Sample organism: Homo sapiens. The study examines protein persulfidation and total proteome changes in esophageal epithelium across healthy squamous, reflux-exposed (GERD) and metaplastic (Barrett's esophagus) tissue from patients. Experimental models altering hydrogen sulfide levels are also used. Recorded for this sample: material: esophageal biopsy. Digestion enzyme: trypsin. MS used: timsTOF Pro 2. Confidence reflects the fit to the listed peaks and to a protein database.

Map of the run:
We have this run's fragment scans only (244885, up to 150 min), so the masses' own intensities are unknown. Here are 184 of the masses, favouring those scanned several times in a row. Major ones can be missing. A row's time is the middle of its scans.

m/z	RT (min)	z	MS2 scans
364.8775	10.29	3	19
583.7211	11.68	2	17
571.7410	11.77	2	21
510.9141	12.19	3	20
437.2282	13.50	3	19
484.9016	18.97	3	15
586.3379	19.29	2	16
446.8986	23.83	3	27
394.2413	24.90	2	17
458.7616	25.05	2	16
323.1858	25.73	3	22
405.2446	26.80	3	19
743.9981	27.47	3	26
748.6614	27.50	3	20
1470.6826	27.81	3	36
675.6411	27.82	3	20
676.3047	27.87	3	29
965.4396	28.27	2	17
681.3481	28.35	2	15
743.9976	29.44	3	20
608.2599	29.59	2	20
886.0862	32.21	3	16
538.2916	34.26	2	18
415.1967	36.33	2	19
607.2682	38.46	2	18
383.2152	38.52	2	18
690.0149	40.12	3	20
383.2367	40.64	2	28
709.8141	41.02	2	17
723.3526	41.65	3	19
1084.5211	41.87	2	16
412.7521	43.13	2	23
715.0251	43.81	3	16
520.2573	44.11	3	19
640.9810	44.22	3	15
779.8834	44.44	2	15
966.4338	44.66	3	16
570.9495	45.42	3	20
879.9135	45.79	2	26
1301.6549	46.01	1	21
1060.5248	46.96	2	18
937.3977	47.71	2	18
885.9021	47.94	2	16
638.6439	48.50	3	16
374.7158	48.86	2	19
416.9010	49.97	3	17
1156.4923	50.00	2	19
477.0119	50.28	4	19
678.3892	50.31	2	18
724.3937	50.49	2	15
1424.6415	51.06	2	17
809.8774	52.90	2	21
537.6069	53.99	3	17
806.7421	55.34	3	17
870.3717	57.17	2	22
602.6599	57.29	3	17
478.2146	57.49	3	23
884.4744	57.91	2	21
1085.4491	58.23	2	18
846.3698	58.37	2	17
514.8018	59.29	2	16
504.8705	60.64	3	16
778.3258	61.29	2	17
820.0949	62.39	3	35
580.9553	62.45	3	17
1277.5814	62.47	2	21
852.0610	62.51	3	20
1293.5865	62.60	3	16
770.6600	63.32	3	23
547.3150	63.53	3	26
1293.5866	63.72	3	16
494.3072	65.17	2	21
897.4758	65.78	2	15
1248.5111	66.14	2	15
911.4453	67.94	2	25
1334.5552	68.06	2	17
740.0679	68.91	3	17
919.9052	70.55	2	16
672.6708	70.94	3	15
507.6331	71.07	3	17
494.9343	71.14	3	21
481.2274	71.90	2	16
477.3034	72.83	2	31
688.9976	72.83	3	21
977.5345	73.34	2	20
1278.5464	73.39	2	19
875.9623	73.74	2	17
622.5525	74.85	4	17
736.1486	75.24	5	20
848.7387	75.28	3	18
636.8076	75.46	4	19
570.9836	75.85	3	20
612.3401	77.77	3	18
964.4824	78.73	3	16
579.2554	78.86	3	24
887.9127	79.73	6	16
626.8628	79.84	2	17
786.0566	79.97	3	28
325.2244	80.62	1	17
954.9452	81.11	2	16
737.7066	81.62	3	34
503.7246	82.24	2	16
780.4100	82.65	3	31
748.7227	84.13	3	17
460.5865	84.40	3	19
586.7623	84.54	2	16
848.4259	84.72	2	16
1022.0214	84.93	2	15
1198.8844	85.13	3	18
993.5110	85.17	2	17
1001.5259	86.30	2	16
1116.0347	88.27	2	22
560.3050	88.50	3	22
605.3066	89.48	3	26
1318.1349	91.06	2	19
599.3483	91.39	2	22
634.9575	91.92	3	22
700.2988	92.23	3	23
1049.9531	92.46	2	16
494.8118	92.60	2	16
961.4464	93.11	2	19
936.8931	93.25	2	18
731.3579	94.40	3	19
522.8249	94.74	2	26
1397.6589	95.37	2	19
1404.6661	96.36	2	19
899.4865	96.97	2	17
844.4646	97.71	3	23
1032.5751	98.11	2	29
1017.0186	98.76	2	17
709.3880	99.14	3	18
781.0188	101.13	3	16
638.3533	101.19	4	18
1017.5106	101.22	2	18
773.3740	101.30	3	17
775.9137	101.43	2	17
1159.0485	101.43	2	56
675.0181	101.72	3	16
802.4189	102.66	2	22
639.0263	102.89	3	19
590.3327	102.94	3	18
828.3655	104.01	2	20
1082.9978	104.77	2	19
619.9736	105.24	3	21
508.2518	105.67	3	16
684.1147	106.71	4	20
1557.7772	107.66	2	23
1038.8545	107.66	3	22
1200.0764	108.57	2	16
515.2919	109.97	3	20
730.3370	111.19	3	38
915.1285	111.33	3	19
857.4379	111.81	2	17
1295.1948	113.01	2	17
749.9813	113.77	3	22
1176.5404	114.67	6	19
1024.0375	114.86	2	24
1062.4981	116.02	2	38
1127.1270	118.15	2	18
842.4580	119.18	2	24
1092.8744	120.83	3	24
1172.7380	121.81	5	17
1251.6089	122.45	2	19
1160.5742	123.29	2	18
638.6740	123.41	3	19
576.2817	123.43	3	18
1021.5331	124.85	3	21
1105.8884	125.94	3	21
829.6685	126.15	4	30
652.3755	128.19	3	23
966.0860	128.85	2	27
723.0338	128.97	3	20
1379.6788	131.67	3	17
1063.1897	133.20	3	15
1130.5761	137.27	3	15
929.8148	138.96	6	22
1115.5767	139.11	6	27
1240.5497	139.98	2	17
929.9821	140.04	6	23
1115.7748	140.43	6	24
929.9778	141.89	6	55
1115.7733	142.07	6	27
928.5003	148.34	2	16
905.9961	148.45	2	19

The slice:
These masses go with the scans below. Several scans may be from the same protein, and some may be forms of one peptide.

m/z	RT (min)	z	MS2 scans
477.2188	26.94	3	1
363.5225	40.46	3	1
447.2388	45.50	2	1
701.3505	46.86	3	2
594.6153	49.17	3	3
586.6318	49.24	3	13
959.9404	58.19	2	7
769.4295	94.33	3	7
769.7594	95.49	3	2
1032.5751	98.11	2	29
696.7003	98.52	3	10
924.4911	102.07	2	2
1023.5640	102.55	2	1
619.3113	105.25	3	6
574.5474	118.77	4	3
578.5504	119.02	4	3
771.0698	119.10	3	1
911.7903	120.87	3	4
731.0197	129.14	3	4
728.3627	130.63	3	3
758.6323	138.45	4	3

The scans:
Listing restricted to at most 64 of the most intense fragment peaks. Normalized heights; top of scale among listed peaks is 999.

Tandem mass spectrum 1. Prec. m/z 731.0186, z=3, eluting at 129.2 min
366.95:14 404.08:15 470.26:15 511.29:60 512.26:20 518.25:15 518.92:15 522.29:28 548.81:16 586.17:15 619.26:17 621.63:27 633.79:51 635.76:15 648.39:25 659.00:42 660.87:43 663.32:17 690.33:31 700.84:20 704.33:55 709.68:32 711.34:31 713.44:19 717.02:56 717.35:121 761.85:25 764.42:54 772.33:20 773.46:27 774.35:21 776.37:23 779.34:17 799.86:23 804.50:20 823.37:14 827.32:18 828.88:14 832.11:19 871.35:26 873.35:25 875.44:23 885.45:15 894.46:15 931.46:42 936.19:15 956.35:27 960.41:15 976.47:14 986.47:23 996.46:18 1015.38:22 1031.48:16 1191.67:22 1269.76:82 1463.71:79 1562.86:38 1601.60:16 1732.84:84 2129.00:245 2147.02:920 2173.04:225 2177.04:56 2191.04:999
Putative peptide: TDLEM(ox)QIEGLKEELAYLR plus an aluminium ion in place of three protons (+23.958 Da), site not determined
Probability correct: 40%
Labelled peaks: 511.29 -> y8 2+ | 764.42 -> y6 | 660.87 -> y11 2+ | 659.00 -> y16 3+ | 931.46 -> y15 2+ | 871.35 -> b7 | 1191.67 -> y10

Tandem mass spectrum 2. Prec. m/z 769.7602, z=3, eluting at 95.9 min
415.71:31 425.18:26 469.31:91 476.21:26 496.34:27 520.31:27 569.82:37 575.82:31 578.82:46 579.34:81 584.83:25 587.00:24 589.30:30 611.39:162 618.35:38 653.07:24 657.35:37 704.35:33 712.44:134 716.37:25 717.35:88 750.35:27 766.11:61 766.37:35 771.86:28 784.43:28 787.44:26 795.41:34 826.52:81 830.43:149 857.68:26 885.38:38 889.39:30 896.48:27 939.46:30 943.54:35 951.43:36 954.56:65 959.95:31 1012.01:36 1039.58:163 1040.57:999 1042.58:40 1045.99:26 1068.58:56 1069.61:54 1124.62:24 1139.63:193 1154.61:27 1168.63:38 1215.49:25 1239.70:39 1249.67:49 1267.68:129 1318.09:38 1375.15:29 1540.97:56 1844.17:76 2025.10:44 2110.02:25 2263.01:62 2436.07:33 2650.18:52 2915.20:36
Putative peptide: NKIIAATIENAQPILQIDN(deam)AR
Probability correct: 95%
Labelled peaks: 1040.57 -> y9 | 1139.63 -> b11 | 611.39 -> b6 | 830.43 -> y7 | 712.44 -> b7 | 1267.68 -> b12 | 469.31 -> b4 | 717.35 -> y6 | 954.56 -> b9 | 1249.67 -> b12-H2O | 1239.70 -> a12 | 1168.63 -> y10 | 943.54 -> y8 | 415.71 -> y7 2+ | 575.82 -> y10-H2O 2+ | 589.30 -> y5 | 787.44 -> b15-NH3 2+ | 476.21 -> y4 | 584.83 -> y10 2+

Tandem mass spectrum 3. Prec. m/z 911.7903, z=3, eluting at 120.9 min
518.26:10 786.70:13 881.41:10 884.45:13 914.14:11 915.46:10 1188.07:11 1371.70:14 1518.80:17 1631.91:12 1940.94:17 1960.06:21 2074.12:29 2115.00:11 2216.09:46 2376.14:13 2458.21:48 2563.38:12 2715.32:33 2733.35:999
Putative peptide: M(ox)KEITETVTNTVTNAITHAAESLDK
Probability correct: 60%
Labelled peaks: 2733.35 -> precursor | 2458.21 -> y23 | 2216.09 -> y21 | 884.45 -> y17-H2O 2+ | 518.26 -> b4

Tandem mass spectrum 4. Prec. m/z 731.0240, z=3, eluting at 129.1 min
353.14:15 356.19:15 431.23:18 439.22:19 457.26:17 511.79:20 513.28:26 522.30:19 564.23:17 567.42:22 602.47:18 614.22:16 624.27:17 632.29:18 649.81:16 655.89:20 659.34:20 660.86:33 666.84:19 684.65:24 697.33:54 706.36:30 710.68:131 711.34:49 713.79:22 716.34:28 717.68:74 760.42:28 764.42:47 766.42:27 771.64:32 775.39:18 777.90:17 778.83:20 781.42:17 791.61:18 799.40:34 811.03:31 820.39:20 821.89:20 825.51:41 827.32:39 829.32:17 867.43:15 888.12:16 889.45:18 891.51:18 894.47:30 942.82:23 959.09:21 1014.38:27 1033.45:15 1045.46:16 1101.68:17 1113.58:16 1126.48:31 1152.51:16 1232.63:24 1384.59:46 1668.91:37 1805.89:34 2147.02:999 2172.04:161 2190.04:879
Putative peptide: TDLEM(ox)QIEGLKEELAYLR + an aluminium ion in place of three protons (+23.958 Da) (site open)
Probability correct: 40%
Labelled peaks: 697.33 -> y17 3+ | 764.42 -> y6 | 660.86 -> y11 2+ | 778.83 -> b13 2+ | 522.30 -> y4 | 781.42 -> y13 2+

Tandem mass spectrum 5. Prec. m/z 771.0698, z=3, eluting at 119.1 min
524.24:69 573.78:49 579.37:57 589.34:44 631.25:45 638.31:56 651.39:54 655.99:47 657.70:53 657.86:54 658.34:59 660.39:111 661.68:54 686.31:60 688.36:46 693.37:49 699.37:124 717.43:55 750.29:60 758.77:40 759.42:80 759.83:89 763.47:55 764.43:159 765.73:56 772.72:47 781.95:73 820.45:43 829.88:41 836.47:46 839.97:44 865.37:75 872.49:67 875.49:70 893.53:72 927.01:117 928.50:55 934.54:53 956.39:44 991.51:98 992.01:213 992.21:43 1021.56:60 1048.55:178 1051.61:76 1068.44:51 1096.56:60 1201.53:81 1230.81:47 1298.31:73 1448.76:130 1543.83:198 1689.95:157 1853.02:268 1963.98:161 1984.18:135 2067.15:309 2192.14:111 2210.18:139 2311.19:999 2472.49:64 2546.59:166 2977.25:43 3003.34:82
Putative peptide: TDLEM(diox)QIEGLKEELAYLRK
Probability correct: 40%
Labelled peaks: 2311.19 -> precursor | 1853.02 -> y15 | 992.01 -> y16 2+ isotope | 1963.98 -> y16-H2O | 1689.95 -> y14 | 927.01 -> y15 2+ | 2192.14 -> y18-H2O | 660.39 -> y11 2+ | 991.51 -> y16 2+ | 875.49 -> y7-NH3 | 750.29 -> b6 | 1096.56 -> y18-H2O 2+ | 1021.56 -> y8 | 579.37 -> y4 | 763.47 -> y6 | 651.39 -> y11-H2O 2+ | 836.47 -> y14-H2O 2+

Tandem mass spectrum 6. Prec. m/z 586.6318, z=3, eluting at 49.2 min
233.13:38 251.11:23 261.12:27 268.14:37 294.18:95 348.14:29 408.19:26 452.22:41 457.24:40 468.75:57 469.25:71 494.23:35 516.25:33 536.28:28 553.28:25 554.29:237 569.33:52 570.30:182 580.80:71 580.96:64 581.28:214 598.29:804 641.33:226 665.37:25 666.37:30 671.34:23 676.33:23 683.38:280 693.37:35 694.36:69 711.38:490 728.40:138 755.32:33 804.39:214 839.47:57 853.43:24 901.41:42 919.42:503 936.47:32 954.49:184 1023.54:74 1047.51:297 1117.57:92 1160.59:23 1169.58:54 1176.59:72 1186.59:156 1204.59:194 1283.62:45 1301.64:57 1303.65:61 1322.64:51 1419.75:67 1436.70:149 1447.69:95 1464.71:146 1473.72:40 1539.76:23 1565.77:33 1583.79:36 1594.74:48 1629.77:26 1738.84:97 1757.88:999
Putative peptide: QRPSEIKDYSPYFK
Probability correct: 98%
Labelled peaks: 1757.88 -> precursor | 598.29 -> b5 | 919.42 -> y7 | 711.38 -> b6 | 1047.51 -> y8 | 683.38 -> a6 | 554.29 -> y4 | 641.33 -> y5 | 804.39 -> y6 | 1204.59 -> b10 | 954.49 -> b8 | 570.30 -> a5 | 1186.59 -> b10-H2O | 1436.70 -> a12 | 1464.71 -> b12 | 294.18 -> y2 | 1447.69 -> b12-NH3 | 1117.57 -> b9 | 1176.59 -> a10 | 469.25 -> b4 | 580.80 -> y9 2+ | 694.36 -> b6-NH3 | 580.96 -> precursor-NH3 3+ | 839.47 -> b7 | 1301.64 -> b11 | 468.75 -> b8-H2O 2+ | 1594.74 -> b13-NH3 | 1283.62 -> b11-H2O | 901.41 -> y7-H2O | 452.22 -> b4-NH3 | 1473.72 -> y12 | 457.24 -> y3 | 233.13 -> int(PY-CO) | 268.14 -> b2-NH3 | 494.23 -> int(KDYS) | 693.37 -> b6-H2O | 261.12 -> int(PY) | 408.19 -> int(PYF) | 1160.59 -> y9

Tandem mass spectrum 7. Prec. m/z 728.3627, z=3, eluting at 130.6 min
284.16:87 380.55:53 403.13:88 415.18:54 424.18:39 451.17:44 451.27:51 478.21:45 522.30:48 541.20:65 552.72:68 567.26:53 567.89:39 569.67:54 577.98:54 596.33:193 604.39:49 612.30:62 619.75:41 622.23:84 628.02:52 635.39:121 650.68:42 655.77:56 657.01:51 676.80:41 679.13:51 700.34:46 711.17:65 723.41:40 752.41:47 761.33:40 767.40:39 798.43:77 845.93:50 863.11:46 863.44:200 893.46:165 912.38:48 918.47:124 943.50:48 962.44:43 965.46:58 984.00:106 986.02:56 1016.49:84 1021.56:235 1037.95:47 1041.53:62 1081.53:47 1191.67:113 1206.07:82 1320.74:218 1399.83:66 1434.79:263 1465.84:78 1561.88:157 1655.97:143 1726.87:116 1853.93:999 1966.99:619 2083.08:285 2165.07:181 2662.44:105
Putative peptide: TDLEM(diox)QIEGLKEELAYLR
Probability correct: 85%
Labelled peaks: 1853.93 -> y15 | 1966.99 -> y16 | 1021.56 -> y8 | 1320.74 -> y11 | 893.46 -> y7 | 1561.88 -> y13 | 918.47 -> y15-H2O 2+ | 635.39 -> y5 | 1191.67 -> y10 | 984.00 -> y16 2+ | 622.23 -> b5 | 1041.53 -> y17 2+ | 451.27 -> y3 | 522.30 -> y4

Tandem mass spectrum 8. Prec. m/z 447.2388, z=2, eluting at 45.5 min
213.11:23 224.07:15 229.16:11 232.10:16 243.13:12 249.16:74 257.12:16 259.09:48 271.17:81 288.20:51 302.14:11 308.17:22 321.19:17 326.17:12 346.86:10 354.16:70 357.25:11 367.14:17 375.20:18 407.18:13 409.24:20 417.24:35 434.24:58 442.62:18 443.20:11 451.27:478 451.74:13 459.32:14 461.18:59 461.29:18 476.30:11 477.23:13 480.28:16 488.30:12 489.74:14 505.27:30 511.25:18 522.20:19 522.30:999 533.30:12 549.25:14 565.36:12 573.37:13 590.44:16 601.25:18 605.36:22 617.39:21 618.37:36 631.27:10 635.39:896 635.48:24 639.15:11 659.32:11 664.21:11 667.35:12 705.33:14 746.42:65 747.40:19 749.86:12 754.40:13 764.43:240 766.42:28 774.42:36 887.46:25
Against scan 7, the neutral mass is about 1289.60 Da lighter. The peaks in common include scan 7's y3, y4 and y5.
Putative peptide: EELAYLR
Probability correct: 99%
Labelled peaks: 522.30 -> y4 | 635.39 -> y5 | 451.27 -> y3 | 764.43 -> y6 | 271.17 -> y2-NH3 | 746.42 -> y6-H2O | 434.24 -> y3-NH3 | 288.20 -> y2 | 259.09 -> b2 | 618.37 -> y5-NH3 | 505.27 -> y4-NH3 | 747.40 -> y6-NH3 | 477.23 -> int(ELAY) | 243.13 -> int(EL)

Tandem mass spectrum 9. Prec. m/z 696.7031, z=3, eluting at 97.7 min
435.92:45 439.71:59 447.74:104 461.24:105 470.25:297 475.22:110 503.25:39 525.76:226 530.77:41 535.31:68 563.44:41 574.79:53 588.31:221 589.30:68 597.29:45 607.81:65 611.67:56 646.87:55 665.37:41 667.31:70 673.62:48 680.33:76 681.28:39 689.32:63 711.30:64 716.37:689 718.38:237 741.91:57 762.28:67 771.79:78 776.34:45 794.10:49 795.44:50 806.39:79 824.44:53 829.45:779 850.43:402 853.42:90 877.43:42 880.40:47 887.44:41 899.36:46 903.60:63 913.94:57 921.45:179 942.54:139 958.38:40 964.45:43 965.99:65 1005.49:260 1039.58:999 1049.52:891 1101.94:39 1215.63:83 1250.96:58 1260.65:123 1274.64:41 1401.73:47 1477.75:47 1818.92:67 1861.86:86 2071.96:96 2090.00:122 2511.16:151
Putative peptide: IIAATIENAQPILQIDNAR and an aluminium ion in place of three protons (+23.958 Da), position not fixed by the fragments
Probability correct: 40%
Labelled peaks: 1039.58 -> y9 | 1049.52 -> b10 | 829.45 -> y7 | 716.37 -> y6 | 850.43 -> b8 | 718.38 -> b7-H2O | 588.31 -> y5 | 921.45 -> b9 | 942.54 -> y8 | 475.22 -> y4 | 887.44 -> y16-NH3 2+

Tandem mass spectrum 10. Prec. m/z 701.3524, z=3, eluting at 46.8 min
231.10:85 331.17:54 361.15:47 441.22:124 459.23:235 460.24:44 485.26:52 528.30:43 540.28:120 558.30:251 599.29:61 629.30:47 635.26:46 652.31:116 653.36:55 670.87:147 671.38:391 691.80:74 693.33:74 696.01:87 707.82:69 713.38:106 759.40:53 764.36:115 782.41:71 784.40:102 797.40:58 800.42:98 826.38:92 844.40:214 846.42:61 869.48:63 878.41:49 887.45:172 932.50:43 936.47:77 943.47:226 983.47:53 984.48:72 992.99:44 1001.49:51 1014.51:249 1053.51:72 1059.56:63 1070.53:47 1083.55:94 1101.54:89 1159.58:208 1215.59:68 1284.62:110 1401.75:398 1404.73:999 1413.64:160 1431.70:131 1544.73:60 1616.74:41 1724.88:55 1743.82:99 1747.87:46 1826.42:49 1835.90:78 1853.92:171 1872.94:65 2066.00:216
Putative peptide: TEELNKEVASNSELVQS(-h2o)SR
Probability correct: 45%
Other candidates: TEELNKEVASNSELVQSS(-h2o)R, probability 45%
The doubt is over which residue is modified.
Labelled peaks for the leading candidate: 671.38 -> y6 | 558.30 -> y5 | 1014.51 -> b9 | 459.23 -> y4 | 943.47 -> b8 | 844.40 -> b7 | 887.45 -> y8 | 1853.92 -> y17-H2O | 1413.64 -> b13-H2O | 441.22 -> y4-H2O | 540.28 -> y5-H2O | 764.36 -> b14-NH3 2+ | 1284.62 -> b12-H2O | 800.42 -> y7 | 1101.54 -> b10 | 936.47 -> y17 2+ | 782.41 -> y7-H2O | 707.82 -> b13-NH3 2+ | 1215.59 -> b11 | 599.29 -> b11-H2O 2+ | 1544.73 -> b14 | 1724.88 -> y16-H2O | 653.36 -> y6-H2O | 331.17 -> y3 | 1001.49 -> y9 | 1070.53 -> y10-H2O

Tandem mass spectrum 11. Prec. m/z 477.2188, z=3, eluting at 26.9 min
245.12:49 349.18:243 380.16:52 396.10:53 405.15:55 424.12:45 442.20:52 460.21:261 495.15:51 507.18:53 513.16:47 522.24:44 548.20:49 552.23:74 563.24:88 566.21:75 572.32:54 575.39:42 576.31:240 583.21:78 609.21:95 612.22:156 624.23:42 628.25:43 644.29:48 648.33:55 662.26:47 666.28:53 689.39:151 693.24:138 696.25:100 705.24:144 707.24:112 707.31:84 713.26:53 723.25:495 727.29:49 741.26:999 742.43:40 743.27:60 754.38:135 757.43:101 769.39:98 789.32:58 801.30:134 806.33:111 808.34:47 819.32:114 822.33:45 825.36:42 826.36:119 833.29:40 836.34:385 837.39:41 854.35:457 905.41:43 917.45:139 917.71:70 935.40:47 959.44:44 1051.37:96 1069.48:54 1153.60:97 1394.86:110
Putative peptide: EVASNSELVQSSR + an aluminium ion in place of three protons (+23.958 Da) (site open)
Probability correct: 40%
Labelled peaks: 741.26 -> b7 | 723.25 -> b7-H2O | 854.35 -> b8 | 836.34 -> b8-H2O | 460.21 -> y4-NH3 | 349.18 -> y3 | 576.31 -> y5 | 612.22 -> b6 | 689.39 -> y6 | 826.36 -> a8 | 507.18 -> b5-H2O | 245.12 -> y2-NH3 | 935.40 -> b9-H2O

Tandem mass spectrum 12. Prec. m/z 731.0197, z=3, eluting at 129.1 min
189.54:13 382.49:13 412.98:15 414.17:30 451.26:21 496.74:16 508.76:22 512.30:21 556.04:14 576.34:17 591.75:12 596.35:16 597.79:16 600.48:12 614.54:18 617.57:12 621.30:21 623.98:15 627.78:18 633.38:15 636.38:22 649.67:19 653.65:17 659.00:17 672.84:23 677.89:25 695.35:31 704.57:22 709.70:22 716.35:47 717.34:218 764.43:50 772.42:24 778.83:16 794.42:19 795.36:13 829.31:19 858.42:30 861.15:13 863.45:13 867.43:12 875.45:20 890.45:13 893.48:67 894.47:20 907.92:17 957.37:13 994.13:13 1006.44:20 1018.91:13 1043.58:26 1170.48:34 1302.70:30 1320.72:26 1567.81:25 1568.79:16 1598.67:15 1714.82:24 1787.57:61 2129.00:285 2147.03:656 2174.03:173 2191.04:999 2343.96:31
Putative peptide: TDLEM(ox)QIEGLKEELAYLR plus an aluminium ion in place of three protons (+23.958 Da), site not determined
Probability correct: 40%
Labelled peaks: 893.48 -> y7 | 764.43 -> y6 | 1170.48 -> b10 | 1302.70 -> y11-H2O | 1320.72 -> y11 | 772.42 -> y13-H2O 2+ | 709.70 -> precursor-CH4SO 3+ | 875.45 -> y7-H2O | 659.00 -> y16 3+ | 596.35 -> y10 2+ | 778.83 -> b13 2+

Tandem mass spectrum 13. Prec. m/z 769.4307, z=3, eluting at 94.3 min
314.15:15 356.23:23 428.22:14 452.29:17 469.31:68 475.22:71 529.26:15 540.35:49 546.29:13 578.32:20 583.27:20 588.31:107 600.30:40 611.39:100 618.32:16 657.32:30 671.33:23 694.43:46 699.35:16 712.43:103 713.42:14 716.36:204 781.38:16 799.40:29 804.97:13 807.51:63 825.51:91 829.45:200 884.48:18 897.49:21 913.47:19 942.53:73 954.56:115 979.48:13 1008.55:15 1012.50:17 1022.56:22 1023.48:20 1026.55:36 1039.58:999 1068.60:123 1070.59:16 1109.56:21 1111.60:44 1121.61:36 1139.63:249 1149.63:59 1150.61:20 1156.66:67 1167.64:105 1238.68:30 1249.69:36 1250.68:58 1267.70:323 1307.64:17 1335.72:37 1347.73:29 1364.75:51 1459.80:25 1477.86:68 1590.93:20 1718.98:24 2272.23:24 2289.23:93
Compared with scan 2, the neutral mass is about 0.99 Da lighter. Recurring here: that scan's b4, b6, b7, b9, b11 and b12. Moved by the same mass: that scan's y4 to 475.22, y5 to 588.31, y6 to 716.36, y7 to 829.45, y8 to 942.53.
Putative peptide: NKIIAATIENAQPILQIDNAR
Probability correct: 99%
Labelled peaks: 1039.58 -> y9 | 1267.70 -> b12 | 1139.63 -> b11 | 716.36 -> y6 | 829.45 -> y7 | 1068.60 -> b10 | 954.56 -> b9 | 588.31 -> y5 | 1167.64 -> y10 | 712.43 -> b7 | 611.39 -> b6 | 825.51 -> b8 | 942.53 -> y8 | 475.22 -> y4 | 469.31 -> b4 | 807.51 -> b8-H2O | 1149.63 -> y10-H2O | 1250.68 -> b12-NH3 | 1364.75 -> b13 | 540.35 -> b5 | 694.43 -> b7-H2O | 1121.61 -> b11-H2O | 1249.69 -> b12-H2O | 1238.68 -> y11 | 1347.73 -> b13-NH3 | 1459.80 -> b14-H2O | 1718.98 -> b16 | 356.23 -> b3 | 1022.56 -> y9-NH3 | 1590.93 -> b15 | 1150.61 -> y10-NH3 | 452.29 -> b4-NH3

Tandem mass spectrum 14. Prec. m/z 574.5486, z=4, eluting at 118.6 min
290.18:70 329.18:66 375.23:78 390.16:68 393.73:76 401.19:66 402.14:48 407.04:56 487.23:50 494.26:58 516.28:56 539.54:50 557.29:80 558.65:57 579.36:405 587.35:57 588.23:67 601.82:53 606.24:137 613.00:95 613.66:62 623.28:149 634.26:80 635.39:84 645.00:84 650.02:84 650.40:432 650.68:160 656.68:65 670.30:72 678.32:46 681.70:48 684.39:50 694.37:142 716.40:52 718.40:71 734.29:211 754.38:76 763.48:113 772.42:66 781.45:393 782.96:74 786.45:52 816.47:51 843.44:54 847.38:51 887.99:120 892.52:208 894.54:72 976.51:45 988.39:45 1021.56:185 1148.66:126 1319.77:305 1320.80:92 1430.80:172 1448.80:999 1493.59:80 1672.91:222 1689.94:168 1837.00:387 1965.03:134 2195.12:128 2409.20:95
Putative peptide: TDLEM(ox)QIEGLKEELAYLRK
Probability correct: 99%
Labelled peaks: 1448.80 -> y12 | 650.40 -> y5 | 579.36 -> y4 | 781.45 -> y13 2+ | 1837.00 -> y15 | 1319.77 -> y11 | 1672.91 -> y14-NH3 | 734.29 -> b6 | 892.52 -> y7 | 1021.56 -> y8 | 1430.80 -> y12-H2O | 1689.94 -> y14 | 606.24 -> b5 | 763.48 -> y6 | 613.00 -> y15 3+ | 670.30 -> b6-CH4SO | 290.18 -> y4 2+ | 588.23 -> b5-H2O | 716.40 -> y12-NH3 2+ | 847.38 -> b7

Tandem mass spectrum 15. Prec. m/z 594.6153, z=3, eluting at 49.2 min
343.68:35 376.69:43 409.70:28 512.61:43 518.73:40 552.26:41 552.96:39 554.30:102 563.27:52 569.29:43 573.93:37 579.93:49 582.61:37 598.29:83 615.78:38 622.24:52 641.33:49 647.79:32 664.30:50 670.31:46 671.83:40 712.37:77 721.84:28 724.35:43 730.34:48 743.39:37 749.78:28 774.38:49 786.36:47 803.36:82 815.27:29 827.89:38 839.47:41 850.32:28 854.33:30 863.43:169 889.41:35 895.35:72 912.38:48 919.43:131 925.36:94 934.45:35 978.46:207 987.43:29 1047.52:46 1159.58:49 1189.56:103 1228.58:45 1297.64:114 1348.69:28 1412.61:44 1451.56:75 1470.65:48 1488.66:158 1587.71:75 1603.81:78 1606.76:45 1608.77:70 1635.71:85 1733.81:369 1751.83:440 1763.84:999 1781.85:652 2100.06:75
Compared with scan 6, this peptide measures about 23.95 Da heavier. Recurring here: scan 6's y4, y5, y7 and y8. Shifted by that mass: scan 6's b5 to 622.24, b7 to 863.43, b8 to 978.46, b12 to 1488.66.
Putative peptide: QRPSEIKDYSPYFK plus an aluminium ion in place of three protons (+23.958 Da), site not determined
Probability correct: 90%
Labelled peaks: 978.46 -> b8 | 863.43 -> b7 | 1488.66 -> b12 | 919.43 -> y7 | 554.30 -> y4 | 1635.71 -> b13 | 622.24 -> b5 | 641.33 -> y5 | 1470.65 -> b12-H2O | 1047.52 -> y8

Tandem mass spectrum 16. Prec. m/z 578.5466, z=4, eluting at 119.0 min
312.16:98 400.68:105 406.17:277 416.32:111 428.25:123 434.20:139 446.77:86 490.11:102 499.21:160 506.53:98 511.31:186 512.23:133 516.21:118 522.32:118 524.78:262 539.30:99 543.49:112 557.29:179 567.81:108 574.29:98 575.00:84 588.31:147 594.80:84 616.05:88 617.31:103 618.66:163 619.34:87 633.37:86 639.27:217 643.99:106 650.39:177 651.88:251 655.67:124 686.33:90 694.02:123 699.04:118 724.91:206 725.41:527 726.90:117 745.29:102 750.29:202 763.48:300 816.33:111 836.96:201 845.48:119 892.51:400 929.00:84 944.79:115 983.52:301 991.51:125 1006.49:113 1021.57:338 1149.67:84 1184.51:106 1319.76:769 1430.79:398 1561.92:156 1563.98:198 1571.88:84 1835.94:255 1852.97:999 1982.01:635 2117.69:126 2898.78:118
Compared with scan 7, this peptide measures about 128.09 Da heavier. Moved by the same mass: that scan's y4 to 650.39 (y5 here), y5 to 763.48 (y6 here), y7 to 1021.57 (y8 here), y8 to 1149.67 (y9 here), y10 to 1319.76 (y11 here).
Putative peptide: TDLEM(diox)QIEGLKEELAYLRK
Probability correct: 85%
Labelled peaks: 1852.97 -> y15 | 1319.76 -> y11 | 1982.01 -> y16 | 892.51 -> y7 | 1430.79 -> y12-H2O | 1021.57 -> y8 | 763.48 -> y6 | 1835.94 -> y15-NH3 | 651.88 -> y11-NH3 2+ | 724.91 -> y12 2+ | 750.29 -> b6 | 836.96 -> y14-NH3 2+ | 650.39 -> y5 | 1561.92 -> y13 | 991.51 -> y16 2+ | 428.25 -> int(EGLK) | 845.48 -> y14 2+ | 699.04 -> y17 3+ | 574.29 -> precursor-NH3 4+ | 312.16 -> b3-H2O | 633.37 -> y5-NH3 | 446.77 -> y7 2+ | 1149.67 -> y9

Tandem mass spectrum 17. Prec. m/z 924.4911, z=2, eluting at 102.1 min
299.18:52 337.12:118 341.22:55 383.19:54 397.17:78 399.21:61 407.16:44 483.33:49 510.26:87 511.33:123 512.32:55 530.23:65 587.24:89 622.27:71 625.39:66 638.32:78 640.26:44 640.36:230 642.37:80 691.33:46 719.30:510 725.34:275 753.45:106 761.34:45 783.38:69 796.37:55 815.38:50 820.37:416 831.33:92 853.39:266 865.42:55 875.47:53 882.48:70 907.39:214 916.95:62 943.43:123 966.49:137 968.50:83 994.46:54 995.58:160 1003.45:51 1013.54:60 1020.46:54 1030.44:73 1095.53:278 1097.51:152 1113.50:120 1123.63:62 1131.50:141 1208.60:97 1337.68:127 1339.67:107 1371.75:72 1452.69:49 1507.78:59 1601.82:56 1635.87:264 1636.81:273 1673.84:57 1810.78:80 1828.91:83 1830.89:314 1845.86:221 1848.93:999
Putative peptide: VLQGLEIELQSQLSM(diox)K
Probability correct: 90%
Labelled peaks: 1095.53 -> y9 | 725.34 -> y6 | 853.39 -> y7 | 640.36 -> b6 | 995.58 -> b9 | 966.49 -> y8 | 1337.68 -> y11 | 511.33 -> b5 | 753.45 -> b7 | 1208.60 -> y10 | 510.26 -> y4 | 638.32 -> y5 | 397.17 -> y3 | 882.48 -> b8 | 1123.63 -> b10 | 1507.78 -> y13 | 341.22 -> b3 | 483.33 -> a5

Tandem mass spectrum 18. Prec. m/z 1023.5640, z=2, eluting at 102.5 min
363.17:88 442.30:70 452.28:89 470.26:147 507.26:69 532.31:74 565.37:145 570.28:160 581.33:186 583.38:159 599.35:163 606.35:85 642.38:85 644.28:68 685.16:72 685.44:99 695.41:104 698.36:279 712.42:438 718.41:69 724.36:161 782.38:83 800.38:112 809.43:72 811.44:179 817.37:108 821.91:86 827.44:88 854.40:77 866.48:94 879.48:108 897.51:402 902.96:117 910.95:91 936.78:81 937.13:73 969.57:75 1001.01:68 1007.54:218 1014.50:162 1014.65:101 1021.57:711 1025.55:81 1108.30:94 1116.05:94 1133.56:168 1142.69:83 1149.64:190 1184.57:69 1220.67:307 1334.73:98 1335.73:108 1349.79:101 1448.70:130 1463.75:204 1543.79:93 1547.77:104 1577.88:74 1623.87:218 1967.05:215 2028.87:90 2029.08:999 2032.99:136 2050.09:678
Putative peptide: IIAATIENAQPILQID(-h2o)NAR
Probability correct: 35%
Labelled peaks: 1021.57 -> y9 | 712.42 -> b7 | 897.51 -> b9 | 1220.67 -> y11 | 698.36 -> y6 | 1007.54 -> b10-H2O | 1463.75 -> y13 | 1149.64 -> y10 | 811.44 -> y7 | 583.38 -> b6 | 565.37 -> b6-H2O | 1335.73 -> y12 isotope | 879.48 -> b9-H2O | 1334.73 -> y12 | 452.28 -> b5-H2O | 1025.55 -> b10 | 809.43 -> b8-NH3

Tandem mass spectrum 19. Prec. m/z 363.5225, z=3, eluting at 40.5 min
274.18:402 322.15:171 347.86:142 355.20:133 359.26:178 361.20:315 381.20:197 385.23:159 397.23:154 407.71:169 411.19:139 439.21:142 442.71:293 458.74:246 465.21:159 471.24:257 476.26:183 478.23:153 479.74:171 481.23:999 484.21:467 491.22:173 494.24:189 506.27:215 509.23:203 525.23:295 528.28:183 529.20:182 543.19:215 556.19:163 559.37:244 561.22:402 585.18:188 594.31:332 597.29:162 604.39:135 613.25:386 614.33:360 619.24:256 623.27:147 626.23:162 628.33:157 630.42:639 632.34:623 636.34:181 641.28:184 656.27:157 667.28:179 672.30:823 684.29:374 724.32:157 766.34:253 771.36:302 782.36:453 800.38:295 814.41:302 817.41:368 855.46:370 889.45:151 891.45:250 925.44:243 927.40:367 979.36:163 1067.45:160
Putative peptide: none found

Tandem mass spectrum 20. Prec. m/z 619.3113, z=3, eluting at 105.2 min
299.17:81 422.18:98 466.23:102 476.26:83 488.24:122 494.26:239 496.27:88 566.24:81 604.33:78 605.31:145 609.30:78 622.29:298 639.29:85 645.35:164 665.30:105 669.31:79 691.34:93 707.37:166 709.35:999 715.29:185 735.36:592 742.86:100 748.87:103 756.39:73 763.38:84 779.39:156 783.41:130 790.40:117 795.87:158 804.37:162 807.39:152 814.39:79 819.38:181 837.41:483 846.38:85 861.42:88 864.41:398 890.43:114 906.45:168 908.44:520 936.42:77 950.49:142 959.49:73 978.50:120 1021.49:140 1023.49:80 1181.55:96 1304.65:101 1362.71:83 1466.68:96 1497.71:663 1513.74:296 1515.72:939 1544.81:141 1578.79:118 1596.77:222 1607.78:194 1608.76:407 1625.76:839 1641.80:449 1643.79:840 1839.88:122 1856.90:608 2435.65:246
Putative peptide: VLQGLEIELQSQLSM(ox)K, carrying an aluminium ion in place of three protons (+23.958 Da) at an undetermined site
Probability correct: 40%
Labelled peaks: 709.35 -> y6 | 1515.72 -> y13 | 1643.79 -> y14 | 1625.76 -> y14-H2O | 1497.71 -> y13-H2O | 837.41 -> y7 | 494.26 -> y4 | 906.45 -> b8 | 645.35 -> y6-CH4SO | 950.49 -> y8 | 691.34 -> y6-H2O | 299.17 -> int(LQG)

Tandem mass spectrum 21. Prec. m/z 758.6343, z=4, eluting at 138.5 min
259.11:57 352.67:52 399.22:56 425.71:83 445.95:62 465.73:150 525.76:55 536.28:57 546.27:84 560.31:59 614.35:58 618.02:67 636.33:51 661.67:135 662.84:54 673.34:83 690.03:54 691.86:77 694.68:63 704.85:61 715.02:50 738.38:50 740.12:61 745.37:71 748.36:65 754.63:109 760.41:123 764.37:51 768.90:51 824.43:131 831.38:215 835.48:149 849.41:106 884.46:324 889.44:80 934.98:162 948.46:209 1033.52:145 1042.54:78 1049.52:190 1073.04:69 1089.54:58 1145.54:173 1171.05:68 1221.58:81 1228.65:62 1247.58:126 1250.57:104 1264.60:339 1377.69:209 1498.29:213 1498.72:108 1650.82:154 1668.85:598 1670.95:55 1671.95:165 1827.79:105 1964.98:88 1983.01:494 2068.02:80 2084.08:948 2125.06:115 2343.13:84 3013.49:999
Putative peptide: M(ox)KEITETVTNTVTNAITHAAESLDKLGQ
Probability correct: 90%
Labelled peaks: 2084.08 -> y20 | 1668.85 -> y16 | 1983.01 -> y19 | 1264.60 -> b11 | 884.46 -> y17 2+ | 831.38 -> b7-H2O | 948.46 -> b8 | 1049.52 -> b9 | 1145.54 -> b10-H2O | 934.98 -> y18 2+ | 1650.82 -> y16-H2O | 465.73 -> b8-H2O 2+ | 1033.52 -> y20-H2O 2+ | 661.67 -> y19 3+ | 1247.58 -> b11-NH3 | 760.41 -> y7 | 2125.06 -> b20-H2O | 849.41 -> b7 | 1964.98 -> y19-H2O | 673.34 -> b12-H2O 2+ | 1042.54 -> y20 2+ | 691.86 -> y13 2+ | 1171.05 -> b22-H2O 2+ | 748.36 -> b6 | 560.31 -> y5 | 715.02 -> b20 3+

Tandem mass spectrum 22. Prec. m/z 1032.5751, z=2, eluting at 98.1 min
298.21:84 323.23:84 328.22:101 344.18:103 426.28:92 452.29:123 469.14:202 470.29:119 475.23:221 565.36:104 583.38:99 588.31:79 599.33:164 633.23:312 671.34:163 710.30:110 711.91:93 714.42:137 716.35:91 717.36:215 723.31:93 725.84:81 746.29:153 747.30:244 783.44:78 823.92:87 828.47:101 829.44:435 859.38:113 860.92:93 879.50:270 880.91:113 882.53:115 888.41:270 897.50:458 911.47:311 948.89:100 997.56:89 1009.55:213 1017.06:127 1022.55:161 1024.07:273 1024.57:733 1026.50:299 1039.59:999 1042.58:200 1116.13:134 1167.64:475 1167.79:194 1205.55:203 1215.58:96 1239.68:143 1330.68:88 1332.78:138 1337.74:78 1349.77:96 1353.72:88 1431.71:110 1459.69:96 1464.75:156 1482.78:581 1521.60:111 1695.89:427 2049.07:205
Against scan 13, this peptide measures about 242.13 Da lighter. Shared peaks include that scan's y4, y5, y7, y9 and y10. Moved by the same mass: scan 13's b5 to 298.21 (b3 here), b7 to 470.29 (b5 here), b8 to 583.38 (b6 here), b11 to 897.50 (b9 here).
Putative peptide: IIAATIENAQPILQIDNAR
Probability correct: 90%
Labelled peaks: 1039.59 -> y9 | 1167.64 -> y10 | 897.50 -> b9 | 829.44 -> y7 | 1695.89 -> y15 | 1024.07 -> precursor-NH3 2+ | 879.50 -> b9-H2O | 475.23 -> y4 | 1022.55 -> y9-NH3 | 1464.75 -> y13-NH3 | 452.29 -> b5-H2O | 470.29 -> b5 | 565.36 -> b6-H2O | 344.18 -> int(TIE) | 583.38 -> b6 | 298.21 -> b3 | 588.31 -> y5

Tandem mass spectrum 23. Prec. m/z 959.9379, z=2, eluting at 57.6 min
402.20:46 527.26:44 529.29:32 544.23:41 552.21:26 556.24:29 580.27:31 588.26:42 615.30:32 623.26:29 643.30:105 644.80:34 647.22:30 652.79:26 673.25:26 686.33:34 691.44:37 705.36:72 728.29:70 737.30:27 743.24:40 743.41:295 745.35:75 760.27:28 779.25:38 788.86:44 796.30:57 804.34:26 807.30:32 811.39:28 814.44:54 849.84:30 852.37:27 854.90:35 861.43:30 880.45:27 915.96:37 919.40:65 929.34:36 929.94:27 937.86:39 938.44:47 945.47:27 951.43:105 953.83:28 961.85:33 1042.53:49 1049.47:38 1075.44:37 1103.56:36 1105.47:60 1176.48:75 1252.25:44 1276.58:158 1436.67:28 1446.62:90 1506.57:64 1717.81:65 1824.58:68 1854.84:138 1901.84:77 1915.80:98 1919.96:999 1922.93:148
Putative peptide: TGGDVNVEM(ox)DAAPGVDLSR
Probability correct: 80%
Labelled peaks: 743.41 -> y7 | 1276.58 -> y12 | 951.43 -> precursor-NH3 2+ | 643.30 -> b7 | 1176.48 -> b12 | 745.35 -> y14 2+ | 919.40 -> b9 | 814.44 -> y8 | 544.23 -> b6

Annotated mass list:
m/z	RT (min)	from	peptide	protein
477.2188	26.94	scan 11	EVASNSELVQSSR plus an aluminium ion in place of three protons (+23.958 Da), site not determined (only a guess)	KRT16 (or a close relative), a contaminant, if the peptide is right
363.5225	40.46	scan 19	unknown	-
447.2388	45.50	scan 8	EELAYLR	KRT16 (or a close relative), a contaminant
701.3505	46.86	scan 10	TEELNKEVASNSELVQS(-h2o)SR (site uncertain)	KRT16 (or a close relative), a contaminant
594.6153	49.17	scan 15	QRPSEIKDYSPYFK plus an aluminium ion in place of three protons (+23.958 Da), site not determined	KRT16 (or a close relative), a contaminant
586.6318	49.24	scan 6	QRPSEIKDYSPYFK	KRT16 (or a close relative), a contaminant
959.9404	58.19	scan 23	TGGDVNVEM(ox)DAAPGVDLSR (uncertain)	KRT16 (or a close relative), a contaminant, if the peptide is right
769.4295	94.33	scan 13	NKIIAATIENAQPILQIDNAR	KRT16 (or a close relative), a contaminant
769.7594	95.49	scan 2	NKIIAATIENAQPILQIDN(deam)AR	KRT16 (or a close relative), a contaminant
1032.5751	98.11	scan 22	IIAATIENAQPILQIDNAR	KRT16 (or a close relative), a contaminant
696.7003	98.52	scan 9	IIAATIENAQPILQIDNAR and an aluminium ion in place of three protons (+23.958 Da), position not fixed by the fragments (only a guess)	KRT16 (or a close relative), a contaminant, if the peptide is right
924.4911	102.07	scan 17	VLQGLEIELQSQLSM(diox)K	KRT16 (or a close relative), a contaminant
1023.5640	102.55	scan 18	IIAATIENAQPILQID(-h2o)NAR (only a guess)	KRT16 (or a close relative), a contaminant, if the peptide is right
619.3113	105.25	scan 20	VLQGLEIELQSQLSM(ox)K + an aluminium ion in place of three protons (+23.958 Da) (site open) (only a guess)	KRT16 (or a close relative), a contaminant, if the peptide is right
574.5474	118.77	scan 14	TDLEM(ox)QIEGLKEELAYLRK	KRT16 (or a close relative), a contaminant
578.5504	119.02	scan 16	TDLEM(diox)QIEGLKEELAYLRK	KRT16 (or a close relative), a contaminant
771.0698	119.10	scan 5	TDLEM(diox)QIEGLKEELAYLRK (only a guess)	KRT16 (or a close relative), a contaminant, if the peptide is right
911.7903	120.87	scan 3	M(ox)KEITETVTNTVTNAITHAAESLDK (uncertain)	FAM25A, if the peptide is right
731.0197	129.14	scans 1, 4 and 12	TDLEM(ox)QIEGLKEELAYLR and an aluminium ion in place of three protons (+23.958 Da), position not fixed by the fragments (only a guess)	KRT16 (or a close relative), a contaminant, if the peptide is right
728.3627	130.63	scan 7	TDLEM(diox)QIEGLKEELAYLR	KRT16 (or a close relative), a contaminant
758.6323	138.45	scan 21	M(ox)KEITETVTNTVTNAITHAAESLDKLGQ	FAM25A

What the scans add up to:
- Scans 2, 6, 7, 8, 10, 13, 14, 15, 16, 17 and 22: 8 peptides of Keratin, type I cytoskeletal 16 (KRT16, P08779), a common contaminant. These scans cover residues 156-169, 176-196, 235-253, 312-330 and 339-354 of its 473 residues. 1 of the peptides could also come from a close relative. Scans 1, 4, 5, 9, 11, 12, 18, 20 and 23 may belong here too.